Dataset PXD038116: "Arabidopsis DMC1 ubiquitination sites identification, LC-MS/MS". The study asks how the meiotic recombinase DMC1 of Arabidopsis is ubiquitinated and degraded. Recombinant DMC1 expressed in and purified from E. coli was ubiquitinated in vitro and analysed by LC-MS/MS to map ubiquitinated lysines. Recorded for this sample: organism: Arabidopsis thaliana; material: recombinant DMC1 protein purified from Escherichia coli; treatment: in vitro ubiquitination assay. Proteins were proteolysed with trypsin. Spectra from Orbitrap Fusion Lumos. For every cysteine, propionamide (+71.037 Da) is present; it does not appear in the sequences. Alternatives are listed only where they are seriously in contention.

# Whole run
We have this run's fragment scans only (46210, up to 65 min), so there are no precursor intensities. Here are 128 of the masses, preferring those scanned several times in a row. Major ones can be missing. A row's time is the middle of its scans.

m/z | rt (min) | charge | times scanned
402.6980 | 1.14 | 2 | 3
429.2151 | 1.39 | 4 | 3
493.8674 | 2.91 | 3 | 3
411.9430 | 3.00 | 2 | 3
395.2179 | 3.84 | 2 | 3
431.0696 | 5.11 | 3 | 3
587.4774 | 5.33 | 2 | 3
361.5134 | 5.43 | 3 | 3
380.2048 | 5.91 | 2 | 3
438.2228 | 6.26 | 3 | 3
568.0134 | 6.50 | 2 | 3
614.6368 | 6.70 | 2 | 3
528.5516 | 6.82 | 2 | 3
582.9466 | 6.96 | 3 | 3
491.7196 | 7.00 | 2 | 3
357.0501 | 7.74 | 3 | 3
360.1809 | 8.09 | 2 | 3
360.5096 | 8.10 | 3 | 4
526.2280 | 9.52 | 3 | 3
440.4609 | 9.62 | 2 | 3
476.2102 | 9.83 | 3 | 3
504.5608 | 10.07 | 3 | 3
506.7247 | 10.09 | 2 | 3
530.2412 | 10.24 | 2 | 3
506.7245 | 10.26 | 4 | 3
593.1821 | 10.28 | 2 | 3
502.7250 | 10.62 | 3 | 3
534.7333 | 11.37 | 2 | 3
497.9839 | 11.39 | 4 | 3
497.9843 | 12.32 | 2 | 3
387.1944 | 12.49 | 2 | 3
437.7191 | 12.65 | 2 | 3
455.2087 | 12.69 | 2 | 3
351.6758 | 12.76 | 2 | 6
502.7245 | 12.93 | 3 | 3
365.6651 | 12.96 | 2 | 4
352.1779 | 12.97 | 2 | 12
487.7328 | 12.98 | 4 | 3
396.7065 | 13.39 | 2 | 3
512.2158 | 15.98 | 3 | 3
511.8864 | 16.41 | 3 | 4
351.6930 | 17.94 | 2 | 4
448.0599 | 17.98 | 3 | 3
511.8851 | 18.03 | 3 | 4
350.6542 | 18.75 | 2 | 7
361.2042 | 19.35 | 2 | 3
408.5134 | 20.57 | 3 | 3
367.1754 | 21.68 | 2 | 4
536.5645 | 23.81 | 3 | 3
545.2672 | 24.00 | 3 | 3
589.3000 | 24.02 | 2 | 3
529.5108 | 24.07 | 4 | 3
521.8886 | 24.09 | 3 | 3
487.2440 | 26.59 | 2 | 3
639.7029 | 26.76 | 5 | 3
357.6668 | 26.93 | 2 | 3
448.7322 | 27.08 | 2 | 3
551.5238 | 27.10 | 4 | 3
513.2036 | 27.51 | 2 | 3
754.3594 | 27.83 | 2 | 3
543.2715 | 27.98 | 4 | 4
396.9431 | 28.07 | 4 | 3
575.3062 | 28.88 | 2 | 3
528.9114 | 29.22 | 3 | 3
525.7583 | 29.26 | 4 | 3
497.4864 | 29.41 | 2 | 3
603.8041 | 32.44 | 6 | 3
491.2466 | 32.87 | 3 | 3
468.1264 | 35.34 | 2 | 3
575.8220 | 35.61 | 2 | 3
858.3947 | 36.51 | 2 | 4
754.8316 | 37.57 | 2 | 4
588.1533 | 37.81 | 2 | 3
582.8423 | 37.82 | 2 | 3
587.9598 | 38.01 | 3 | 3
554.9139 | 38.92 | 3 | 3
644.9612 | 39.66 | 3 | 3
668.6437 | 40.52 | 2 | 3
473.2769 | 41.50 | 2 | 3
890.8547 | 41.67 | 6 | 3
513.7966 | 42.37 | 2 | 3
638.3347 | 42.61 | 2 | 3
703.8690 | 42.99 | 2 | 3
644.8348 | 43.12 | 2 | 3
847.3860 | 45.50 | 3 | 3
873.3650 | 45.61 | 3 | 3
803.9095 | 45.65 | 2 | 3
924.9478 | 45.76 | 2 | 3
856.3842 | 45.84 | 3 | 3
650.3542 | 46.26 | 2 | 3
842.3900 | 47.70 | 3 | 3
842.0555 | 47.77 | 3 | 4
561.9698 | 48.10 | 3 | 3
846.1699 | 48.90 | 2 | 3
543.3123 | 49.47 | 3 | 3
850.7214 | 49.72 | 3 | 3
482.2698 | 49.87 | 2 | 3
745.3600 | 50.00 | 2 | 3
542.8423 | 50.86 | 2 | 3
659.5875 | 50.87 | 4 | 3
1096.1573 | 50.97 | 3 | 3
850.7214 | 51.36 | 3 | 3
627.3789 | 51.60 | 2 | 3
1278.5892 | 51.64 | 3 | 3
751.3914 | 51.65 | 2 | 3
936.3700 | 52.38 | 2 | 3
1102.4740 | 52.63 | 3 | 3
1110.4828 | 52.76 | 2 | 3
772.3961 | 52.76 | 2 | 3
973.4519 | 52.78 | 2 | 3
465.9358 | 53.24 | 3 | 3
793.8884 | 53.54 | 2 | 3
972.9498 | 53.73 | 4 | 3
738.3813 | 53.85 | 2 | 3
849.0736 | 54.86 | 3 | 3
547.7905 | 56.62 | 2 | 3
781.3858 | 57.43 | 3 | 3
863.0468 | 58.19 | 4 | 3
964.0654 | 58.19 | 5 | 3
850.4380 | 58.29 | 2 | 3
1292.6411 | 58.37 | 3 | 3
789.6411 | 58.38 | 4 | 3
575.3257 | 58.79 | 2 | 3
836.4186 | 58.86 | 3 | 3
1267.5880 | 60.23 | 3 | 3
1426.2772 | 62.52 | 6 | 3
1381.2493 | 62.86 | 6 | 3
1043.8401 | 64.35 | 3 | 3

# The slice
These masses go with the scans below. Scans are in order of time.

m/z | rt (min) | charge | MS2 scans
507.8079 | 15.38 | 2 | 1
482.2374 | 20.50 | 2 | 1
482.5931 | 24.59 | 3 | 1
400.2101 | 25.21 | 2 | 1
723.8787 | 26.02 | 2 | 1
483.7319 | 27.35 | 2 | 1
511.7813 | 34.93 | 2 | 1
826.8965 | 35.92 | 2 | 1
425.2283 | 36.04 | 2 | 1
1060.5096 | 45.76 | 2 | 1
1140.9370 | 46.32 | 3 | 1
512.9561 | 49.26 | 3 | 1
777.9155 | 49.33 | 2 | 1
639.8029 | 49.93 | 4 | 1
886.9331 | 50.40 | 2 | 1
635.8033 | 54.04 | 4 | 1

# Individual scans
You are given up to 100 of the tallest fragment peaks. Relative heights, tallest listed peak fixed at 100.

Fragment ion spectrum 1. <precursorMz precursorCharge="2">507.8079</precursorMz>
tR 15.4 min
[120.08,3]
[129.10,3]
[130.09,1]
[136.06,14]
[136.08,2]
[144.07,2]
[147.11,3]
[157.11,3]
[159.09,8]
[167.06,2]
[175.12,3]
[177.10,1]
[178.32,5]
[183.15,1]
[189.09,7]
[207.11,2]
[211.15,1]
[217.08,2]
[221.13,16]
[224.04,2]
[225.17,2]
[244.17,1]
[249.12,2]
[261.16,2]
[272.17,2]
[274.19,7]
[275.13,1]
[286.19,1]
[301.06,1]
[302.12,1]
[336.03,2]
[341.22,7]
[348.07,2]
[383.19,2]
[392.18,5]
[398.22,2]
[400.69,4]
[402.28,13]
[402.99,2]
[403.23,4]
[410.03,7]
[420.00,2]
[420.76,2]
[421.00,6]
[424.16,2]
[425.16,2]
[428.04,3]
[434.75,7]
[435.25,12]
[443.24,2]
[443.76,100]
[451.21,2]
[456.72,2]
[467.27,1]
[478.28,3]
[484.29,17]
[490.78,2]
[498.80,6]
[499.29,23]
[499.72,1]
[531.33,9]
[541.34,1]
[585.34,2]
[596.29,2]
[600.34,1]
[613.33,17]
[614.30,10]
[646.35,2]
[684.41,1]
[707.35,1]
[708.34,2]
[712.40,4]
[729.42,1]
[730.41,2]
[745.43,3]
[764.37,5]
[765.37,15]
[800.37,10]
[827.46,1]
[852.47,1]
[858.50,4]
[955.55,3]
Peak assignments:
y1 +K 147.11
y3 +VR 402.28
y4 +E 531.33
y5 +D 646.35
y6 +V 745.43
y7 +I 858.50
b4 484.29
b5 +E 613.33
b6 +V 712.40
b7++ +R 434.75
y1-H2O 129.10
y1-NH3 130.09
y2-NH3 286.19
b4-NH3 467.27
a5 585.34
a6 684.41
precursor-H2O++ 498.80
precursor-NH3++ 499.29
Rank 1: RIVDEVRK - 0.99

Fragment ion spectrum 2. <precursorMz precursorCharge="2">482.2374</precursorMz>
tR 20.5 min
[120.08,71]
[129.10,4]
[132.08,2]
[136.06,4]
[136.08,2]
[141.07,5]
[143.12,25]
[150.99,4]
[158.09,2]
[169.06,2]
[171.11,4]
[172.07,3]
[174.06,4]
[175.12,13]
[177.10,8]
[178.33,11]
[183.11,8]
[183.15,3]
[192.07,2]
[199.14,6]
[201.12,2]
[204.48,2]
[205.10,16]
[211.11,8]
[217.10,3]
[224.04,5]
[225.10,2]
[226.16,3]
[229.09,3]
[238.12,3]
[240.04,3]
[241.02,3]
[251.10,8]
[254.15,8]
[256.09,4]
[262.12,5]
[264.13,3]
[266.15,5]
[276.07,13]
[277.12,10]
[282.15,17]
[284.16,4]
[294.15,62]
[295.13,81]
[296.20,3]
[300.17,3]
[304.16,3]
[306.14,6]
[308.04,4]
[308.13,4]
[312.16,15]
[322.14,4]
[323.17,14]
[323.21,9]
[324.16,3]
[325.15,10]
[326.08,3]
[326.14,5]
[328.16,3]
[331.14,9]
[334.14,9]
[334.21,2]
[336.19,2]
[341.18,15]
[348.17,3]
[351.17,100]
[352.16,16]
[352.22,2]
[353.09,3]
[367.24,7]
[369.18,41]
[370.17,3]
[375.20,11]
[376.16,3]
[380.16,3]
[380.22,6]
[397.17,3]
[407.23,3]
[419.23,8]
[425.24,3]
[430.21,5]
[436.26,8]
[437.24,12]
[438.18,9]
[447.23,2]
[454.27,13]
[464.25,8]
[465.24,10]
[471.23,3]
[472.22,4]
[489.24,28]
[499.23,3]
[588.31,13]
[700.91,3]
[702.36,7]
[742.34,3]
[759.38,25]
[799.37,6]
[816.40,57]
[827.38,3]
Peak assignments:
y1 +R 175.12
y2 +E 304.16
y3 +A 375.20
y4 +N 489.24
y5 +V 588.31
y6 +N 702.36
y7 +G 759.38
y8 +G 816.40
b2 +FG 205.10
b3 +G 262.12
b4 +N 376.16
y1-NH3 158.09
y4-H2O 471.23
y4-NH3 472.22
y7-NH3 742.34
y8-NH3 799.37
a2 177.10
a4 348.17
int. GGN 229.09
imm. F 120.08
Rank 1: FGGNVNAER - 0.99

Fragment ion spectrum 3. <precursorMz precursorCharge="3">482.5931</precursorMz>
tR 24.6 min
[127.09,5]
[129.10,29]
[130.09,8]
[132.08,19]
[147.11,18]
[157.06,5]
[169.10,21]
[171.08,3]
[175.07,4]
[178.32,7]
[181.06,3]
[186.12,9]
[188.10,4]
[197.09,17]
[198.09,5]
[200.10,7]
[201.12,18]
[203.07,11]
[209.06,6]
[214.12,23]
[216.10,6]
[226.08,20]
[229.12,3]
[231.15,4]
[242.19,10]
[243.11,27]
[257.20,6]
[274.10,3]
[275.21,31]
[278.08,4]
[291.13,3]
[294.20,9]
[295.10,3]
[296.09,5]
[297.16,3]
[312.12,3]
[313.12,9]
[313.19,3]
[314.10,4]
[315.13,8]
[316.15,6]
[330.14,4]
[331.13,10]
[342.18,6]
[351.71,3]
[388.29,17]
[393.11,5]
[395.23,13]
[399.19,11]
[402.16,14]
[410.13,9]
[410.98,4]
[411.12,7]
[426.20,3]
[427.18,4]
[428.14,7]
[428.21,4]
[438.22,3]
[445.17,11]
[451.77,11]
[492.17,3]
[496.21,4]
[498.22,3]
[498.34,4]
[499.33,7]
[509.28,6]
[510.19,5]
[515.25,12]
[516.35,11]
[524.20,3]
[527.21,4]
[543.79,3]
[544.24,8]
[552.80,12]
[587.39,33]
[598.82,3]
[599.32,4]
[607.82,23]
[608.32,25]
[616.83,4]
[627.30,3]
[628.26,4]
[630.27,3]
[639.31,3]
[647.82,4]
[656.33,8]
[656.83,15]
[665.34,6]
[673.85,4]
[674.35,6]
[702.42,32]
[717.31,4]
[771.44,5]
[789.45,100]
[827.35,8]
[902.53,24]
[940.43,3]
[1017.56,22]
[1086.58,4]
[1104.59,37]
Peak assignments:
y1 +K 147.11
y2 +K 275.21
y3 +I 388.29
y4 +Q 516.35
y5 +A 587.39
y5++ 294.20
y6 +D 702.42
y6++ 351.71
y7 +S 789.45
y7++ 395.23
y8 +I 902.53
y8++ 451.77
y9 +D 1017.56
y9++ 509.28
y10 +S 1104.59
y10++ 552.80
y11++ +Q 616.83
y12++ +N 673.85
b2 +VN 214.12
b3 +Q 342.18
b5 +SD 544.24
y1-H2O 129.10
y1-NH3 130.09
y2-H2O 257.20
y4-H2O 498.34
y4-NH3 499.33
y7-H2O 771.44
y10-H2O 1086.58
y10-H2O++ 543.79
y11-H2O++ 607.82
y11-NH3++ 608.32
y12-NH3++ 665.34
b2-NH3 197.09
b5-NH3 527.21
b6-H2O 639.31
a2 186.12
int. SD-CO 175.07
int. QS-CO 188.10
int. QS-H2O 198.09
int. AQ 200.10
int. IS 201.12
int. SD 203.07
int. QS 216.10
int. DI 229.12
int. IK 242.19
int. NQ 243.11
int. SDA 274.10
int. QSD-H2O 313.12
int. AQI 313.19
int. DAQ 315.13
int. SDI 316.15
int. NQS 330.14
int. QSD 331.13
int. SDAQ 402.16
int. DAQI 428.21
int. NQSD 445.17
y12++ isotope 674.35
Rank 1: VNQSDISDAQIKK - 0.99

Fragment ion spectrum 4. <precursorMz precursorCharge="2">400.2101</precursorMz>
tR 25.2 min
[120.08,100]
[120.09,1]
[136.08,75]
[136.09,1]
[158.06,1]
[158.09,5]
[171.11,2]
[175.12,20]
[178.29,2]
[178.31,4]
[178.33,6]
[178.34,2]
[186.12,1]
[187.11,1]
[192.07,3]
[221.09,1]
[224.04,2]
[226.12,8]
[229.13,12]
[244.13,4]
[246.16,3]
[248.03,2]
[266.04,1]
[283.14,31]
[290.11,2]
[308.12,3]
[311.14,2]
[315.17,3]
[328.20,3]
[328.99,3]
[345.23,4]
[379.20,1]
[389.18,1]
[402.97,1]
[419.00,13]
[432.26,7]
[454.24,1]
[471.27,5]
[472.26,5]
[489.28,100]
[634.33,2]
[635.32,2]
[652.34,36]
Peak assignments:
y1 +R 175.12
y2 +A 246.16
y3 +V 345.23
y4 +S 432.26
y5 +G 489.28
y6 +Y 652.34
b2 +FY 311.14
y1-NH3 158.09
y2-NH3 229.13
y3-NH3 328.20
y5-H2O 471.27
y5-NH3 472.26
y6-H2O 634.33
a2 283.14
int. VA 171.11
int. SV 187.11
int. YG 221.09
int. GSV-H2O 226.12
int. GSV 244.13
int. YGS-H2O 290.11
int. YGS 308.12
int. GSVA 315.17
imm. F 120.08
imm. Y 136.08
Rank 1: FYGSVAR - 0.99

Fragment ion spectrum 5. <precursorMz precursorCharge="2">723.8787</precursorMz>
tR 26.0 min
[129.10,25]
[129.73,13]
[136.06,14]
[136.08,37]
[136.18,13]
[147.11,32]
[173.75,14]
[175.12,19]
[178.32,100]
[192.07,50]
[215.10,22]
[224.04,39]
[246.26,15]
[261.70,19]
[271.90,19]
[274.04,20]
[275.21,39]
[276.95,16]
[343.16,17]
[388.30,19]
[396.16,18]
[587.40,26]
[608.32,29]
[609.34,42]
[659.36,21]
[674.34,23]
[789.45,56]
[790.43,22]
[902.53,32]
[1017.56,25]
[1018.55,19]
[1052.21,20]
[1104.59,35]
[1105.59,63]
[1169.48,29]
Relative to scan 3, the neutral mass is about 0.99 Da heavier. Recurring here: that scan's y1, y2, y3, y5, y7, y8, y9 and y10. Shifted by that mass, divided by the ion's charge: scan 3's b2 to 215.10, b3 to 343.16, y12++ to 674.34.
Peak assignments:
y1 +K 147.11
y2 +K 275.21
y3 +I 388.30
y5 +AQ 587.40
y7 +SD 789.45
y8 +I 902.53
y9 +D 1017.56
y10 +S 1104.59
y12++ +N(+0.98)Q 674.34
b2 +VN(+0.98) 215.10
b3 +Q 343.16
y1-H2O 129.10
y11-NH3++ 608.32
Rank 1: VN(+0.98)QSDISDAQIKK - 0.98

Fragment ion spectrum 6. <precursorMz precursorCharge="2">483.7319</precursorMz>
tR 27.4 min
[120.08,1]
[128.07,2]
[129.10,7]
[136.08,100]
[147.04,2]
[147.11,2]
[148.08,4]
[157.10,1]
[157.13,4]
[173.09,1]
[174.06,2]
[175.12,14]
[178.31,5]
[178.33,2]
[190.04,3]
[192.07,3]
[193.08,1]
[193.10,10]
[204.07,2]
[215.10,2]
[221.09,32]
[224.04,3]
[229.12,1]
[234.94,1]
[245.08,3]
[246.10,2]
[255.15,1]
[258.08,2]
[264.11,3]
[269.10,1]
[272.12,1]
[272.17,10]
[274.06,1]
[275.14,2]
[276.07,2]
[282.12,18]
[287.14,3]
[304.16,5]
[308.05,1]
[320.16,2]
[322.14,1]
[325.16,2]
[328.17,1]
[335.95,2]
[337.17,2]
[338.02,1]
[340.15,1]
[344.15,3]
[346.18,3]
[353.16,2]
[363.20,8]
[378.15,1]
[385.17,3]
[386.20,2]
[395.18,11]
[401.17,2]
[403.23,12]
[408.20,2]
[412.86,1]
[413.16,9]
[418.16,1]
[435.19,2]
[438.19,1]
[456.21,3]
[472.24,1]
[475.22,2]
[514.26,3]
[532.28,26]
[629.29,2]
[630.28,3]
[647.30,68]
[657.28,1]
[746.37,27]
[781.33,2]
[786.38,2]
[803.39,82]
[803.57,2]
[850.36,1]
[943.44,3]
Peak assignments:
y1 +R 175.12
y2 +E 304.16
y3 +V 403.23
y4 +E 532.28
y5 +D 647.30
y6 +V 746.37
y7 +G 803.39
b2 +YG 221.09
b3 +V 320.16
b4 +D 435.19
y2-NH3 287.14
y3-NH3 386.20
y4-H2O 514.26
y5-H2O 629.29
y5-NH3 630.28
a2 193.10
precursor-NH3++ 475.22
int. GV-CO 129.10
int. GV 157.10
int. VD 215.10
int. EV 229.12
int. DE 245.08
int. GVD 272.12
int. VDE 344.15
int. GVDE 401.17
imm. Y 136.08
Rank 1: YGVDEVER - 0.99

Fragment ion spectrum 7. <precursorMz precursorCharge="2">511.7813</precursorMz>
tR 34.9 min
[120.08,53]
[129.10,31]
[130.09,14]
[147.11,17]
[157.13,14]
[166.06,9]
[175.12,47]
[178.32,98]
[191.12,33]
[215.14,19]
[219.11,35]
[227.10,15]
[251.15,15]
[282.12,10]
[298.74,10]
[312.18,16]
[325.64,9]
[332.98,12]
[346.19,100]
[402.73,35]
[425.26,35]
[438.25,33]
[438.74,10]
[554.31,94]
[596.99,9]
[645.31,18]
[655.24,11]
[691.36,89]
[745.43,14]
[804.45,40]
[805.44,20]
Peak assignments:
y1 +R 175.12
y2 +H 312.18
y3 +L 425.26
y4 +E 554.31
y5 +H 691.36
y5++ 346.19
y6 +L 804.45
y6++ 402.73
y7++ +A 438.25
b2 +FA 219.11
a2 191.12
int. LH 251.15
imm. F 120.08
Rank 1: FALHELHR - 0.99

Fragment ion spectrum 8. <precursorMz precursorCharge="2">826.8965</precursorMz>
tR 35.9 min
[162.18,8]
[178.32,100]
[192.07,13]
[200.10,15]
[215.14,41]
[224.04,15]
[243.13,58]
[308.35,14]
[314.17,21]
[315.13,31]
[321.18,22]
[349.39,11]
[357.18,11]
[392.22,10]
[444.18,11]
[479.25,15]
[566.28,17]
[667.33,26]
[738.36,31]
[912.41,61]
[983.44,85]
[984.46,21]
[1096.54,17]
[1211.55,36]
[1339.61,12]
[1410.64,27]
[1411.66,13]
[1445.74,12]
Peak assignments:
y3 +SSK 321.18
y4 +A 392.22
y5 +S 479.25
y6 +S 566.28
y7 +T 667.33
y8 +A 738.36
y9 +C 912.41
y10 +A 983.44
y11 +L 1096.54
y12 +D 1211.55
y13 +Q 1339.61
y14 +A 1410.64
b2 +LE 243.13
b3 +A 314.17
a2 215.14
int. AQ 200.10
int. AQD 315.13
int. QDL 357.18
int. EAQD 444.18
Rank 1: LEAQDLACATSSASSK - 0.99

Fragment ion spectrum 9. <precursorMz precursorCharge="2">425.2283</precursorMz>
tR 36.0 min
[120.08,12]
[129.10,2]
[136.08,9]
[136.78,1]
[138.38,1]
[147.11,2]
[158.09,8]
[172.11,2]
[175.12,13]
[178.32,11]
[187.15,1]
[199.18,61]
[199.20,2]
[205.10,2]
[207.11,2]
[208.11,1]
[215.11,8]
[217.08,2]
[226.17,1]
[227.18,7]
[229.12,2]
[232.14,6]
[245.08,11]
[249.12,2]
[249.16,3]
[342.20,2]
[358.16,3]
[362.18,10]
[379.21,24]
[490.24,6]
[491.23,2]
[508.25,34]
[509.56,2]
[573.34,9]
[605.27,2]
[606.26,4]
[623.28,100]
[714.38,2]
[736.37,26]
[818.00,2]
Peak assignments:
y1 +R 175.12
y2 +G 232.14
y3 +F 379.21
y4 +E 508.25
y5 +D 623.28
y6 +I 736.37
b2 +LI 227.18
b3 +D 342.20
y1-NH3 158.09
y2-NH3 215.11
y3-NH3 362.18
y4-H2O 490.24
y5-H2O 605.27
y5-NH3 606.26
a2 199.18
int. FG 205.10
int. DE-CO 217.08
int. ID 229.12
int. DE 245.08
int. IDE 358.16
imm. F 120.08
Rank 1: LIDEFGR - 0.99

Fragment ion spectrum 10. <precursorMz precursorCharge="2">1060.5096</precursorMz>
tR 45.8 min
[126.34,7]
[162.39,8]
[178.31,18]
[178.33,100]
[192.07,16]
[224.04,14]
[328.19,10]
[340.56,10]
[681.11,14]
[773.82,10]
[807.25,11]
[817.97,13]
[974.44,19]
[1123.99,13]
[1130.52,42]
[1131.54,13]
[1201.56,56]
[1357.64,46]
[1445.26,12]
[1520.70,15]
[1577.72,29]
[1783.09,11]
Peak assignments:
y8 974.44
y10 +GV 1130.52
y11 +A 1201.56
y13 +GV 1357.64
y14 +Y 1520.70
y15 +G 1577.72
b3 +LVD 328.19
Rank 1: LVDSQGYGVAGVNYYTNSGR - 0.90

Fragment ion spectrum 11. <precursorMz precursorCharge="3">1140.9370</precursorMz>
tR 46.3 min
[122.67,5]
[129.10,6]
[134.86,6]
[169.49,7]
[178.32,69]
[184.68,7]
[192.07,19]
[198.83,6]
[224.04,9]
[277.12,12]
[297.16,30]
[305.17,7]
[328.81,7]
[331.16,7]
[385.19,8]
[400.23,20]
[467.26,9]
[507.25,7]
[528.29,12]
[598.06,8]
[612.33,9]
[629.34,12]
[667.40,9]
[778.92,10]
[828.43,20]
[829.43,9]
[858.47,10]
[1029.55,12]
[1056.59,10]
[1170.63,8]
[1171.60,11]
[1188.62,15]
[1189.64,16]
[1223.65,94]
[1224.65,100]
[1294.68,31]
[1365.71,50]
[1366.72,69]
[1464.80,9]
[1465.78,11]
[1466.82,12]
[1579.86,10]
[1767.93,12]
Peak assignments:
y3 +PQR 400.23
y4 +Q 528.29
y5 +T 629.34
y7 +AQ 828.43
y11 1223.65
y11++ 612.33
y12 +A 1294.68
y13 +A 1365.71
y14 +V 1464.80
b2 +FE 277.12
b8 858.47
b11 +TQT 1188.62
b11-H2O 1170.63
b11-NH3 1171.60
int. PQA 297.16
int. TQT 331.16
int. PQAAV 467.26
y11 isotope 1224.65
y13 isotope 1366.72
Rank 1: FEVGTKPVTQTPQAAVTSNVAAPAQVAQTQPQR - 0.90

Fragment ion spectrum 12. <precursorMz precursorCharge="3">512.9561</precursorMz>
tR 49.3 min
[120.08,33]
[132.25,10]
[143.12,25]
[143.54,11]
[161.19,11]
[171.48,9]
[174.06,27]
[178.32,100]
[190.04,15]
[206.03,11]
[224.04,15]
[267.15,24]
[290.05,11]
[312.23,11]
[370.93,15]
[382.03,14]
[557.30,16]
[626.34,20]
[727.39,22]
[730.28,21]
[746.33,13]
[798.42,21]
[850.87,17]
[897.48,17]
Peak assignments:
y6 626.34
y7 +T 727.39
y8 +A 798.42
y9 +V 897.48
a2 143.12
Rank 1: GLQELVVATGGSLHR - 0.90

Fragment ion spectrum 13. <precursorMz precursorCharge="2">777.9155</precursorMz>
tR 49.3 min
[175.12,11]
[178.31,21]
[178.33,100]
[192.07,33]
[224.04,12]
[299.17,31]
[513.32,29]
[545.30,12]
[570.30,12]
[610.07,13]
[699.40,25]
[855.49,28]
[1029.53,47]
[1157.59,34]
Peak assignments:
y1 +R 175.12
y5 513.32
y6 +W 699.40
y8 +GV 855.49
y9 +C 1029.53
y10 +Q 1157.59
b3 +IGQ 299.17
Rank 1: IGQVQCGVWPAAVR - 0.99

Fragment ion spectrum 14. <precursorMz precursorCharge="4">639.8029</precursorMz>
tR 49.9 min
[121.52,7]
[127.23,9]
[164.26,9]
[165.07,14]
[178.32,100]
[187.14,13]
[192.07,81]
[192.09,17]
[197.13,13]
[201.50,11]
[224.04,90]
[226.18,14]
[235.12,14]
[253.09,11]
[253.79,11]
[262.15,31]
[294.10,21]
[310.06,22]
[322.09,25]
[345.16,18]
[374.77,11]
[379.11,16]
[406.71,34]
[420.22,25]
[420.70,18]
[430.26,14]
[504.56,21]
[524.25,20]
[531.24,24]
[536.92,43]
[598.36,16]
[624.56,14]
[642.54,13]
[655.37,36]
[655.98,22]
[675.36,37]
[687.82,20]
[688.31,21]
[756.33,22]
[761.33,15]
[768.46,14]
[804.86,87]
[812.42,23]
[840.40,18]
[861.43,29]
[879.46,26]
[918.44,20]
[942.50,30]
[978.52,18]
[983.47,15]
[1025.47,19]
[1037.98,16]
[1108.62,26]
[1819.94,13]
Peak assignments:
y4 420.22
y8 840.40
y8++ 420.70
y10 +GQ 1025.47
y13++ +GYE 687.82
y14++ +H 756.33
y14+++ 504.56
y15++ +P 804.86
y15+++ 536.92
y18++ +MLL 983.47
y18+++ 655.98
b2 +M(+15.99)C 322.09
b3 +G 379.11
a2 294.10
int. CGL 345.16
Rank 1: M(+15.99)CGLVMLLPHGYEGQGPEHSSAR - 0.90

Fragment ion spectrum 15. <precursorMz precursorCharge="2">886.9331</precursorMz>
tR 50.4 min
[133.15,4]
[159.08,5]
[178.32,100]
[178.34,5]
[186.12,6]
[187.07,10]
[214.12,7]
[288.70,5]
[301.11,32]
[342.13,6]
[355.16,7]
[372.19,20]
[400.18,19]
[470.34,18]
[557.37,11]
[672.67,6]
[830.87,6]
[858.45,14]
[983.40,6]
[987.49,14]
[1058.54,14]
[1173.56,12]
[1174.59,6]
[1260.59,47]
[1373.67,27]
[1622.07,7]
Peak assignments:
y4 470.34
y5 +S 557.37
y8 +GED 858.45
y9 +E 987.49
y10 +A 1058.54
y11 +D 1173.56
y12 +S 1260.59
y13 +L 1373.67
b2 +GE 187.07
b3 +N 301.11
b4 +V 400.18
a2 159.08
a4 372.19
int. NV-CO 186.12
int. NV 214.12
Rank 1: GENVLSDAEGEDSPLLK - 0.99

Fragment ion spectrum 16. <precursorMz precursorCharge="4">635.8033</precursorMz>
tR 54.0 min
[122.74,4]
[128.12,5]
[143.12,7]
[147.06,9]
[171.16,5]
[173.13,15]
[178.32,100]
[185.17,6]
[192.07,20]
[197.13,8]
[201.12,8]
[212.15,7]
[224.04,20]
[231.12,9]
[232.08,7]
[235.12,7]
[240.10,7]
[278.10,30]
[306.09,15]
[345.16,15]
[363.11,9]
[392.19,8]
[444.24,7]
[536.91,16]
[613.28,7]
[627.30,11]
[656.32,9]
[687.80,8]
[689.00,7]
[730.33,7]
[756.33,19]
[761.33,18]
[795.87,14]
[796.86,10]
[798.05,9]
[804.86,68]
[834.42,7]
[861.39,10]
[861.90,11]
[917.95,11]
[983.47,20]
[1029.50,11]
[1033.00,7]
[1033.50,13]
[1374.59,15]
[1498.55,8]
Relative to scan 14, the neutral mass is about 16.00 Da lighter. The peaks in common include scan 14's y13++, y14++, y15++, y15+++ and y18++. Moved by the same mass: that scan's b2 to 306.09, b3 to 363.11.
Peak assignments:
y7++ 392.19
y13 1374.59
y13++ 687.80
y14++ +H 756.33
y15++ +P 804.86
y15+++ 536.91
y16++ +L 861.39
y17++ +L 917.95
y18++ +M 983.47
y19++ +V 1033.00
y19+++ 689.00
b2 +MC 306.09
b3 +G 363.11
y15-H2O++ 795.87
a2 278.10
int. VM 231.12
int. CG 232.08
int. PH 235.12
int. CGL 345.16
y19++ isotope 1033.50
Rank 1: MCGLVMLLPHGYEGQGPEHSSAR - 0.90

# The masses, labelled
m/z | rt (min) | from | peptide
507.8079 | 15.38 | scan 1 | RIVDEVRK
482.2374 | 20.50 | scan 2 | FGGNVNAER
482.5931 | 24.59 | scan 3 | VNQSDISDAQIKK
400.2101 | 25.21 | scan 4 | FYGSVAR
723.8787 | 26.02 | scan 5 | VN(+0.98)QSDISDAQIKK
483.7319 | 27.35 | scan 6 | YGVDEVER
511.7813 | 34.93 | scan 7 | FALHELHR
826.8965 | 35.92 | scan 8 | LEAQDLACATSSASSK
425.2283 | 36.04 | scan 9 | LIDEFGR
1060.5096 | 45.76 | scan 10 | LVDSQGYGVAGVNYYTNSGR
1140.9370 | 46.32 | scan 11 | FEVGTKPVTQTPQAAVTSNVAAPAQVAQTQPQR
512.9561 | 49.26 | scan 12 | GLQELVVATGGSLHR
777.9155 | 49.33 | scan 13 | IGQVQCGVWPAAVR
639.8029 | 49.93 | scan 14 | M(+15.99)CGLVMLLPHGYEGQGPEHSSAR
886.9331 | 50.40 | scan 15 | GENVLSDAEGEDSPLLK
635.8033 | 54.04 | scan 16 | MCGLVMLLPHGYEGQGPEHSSAR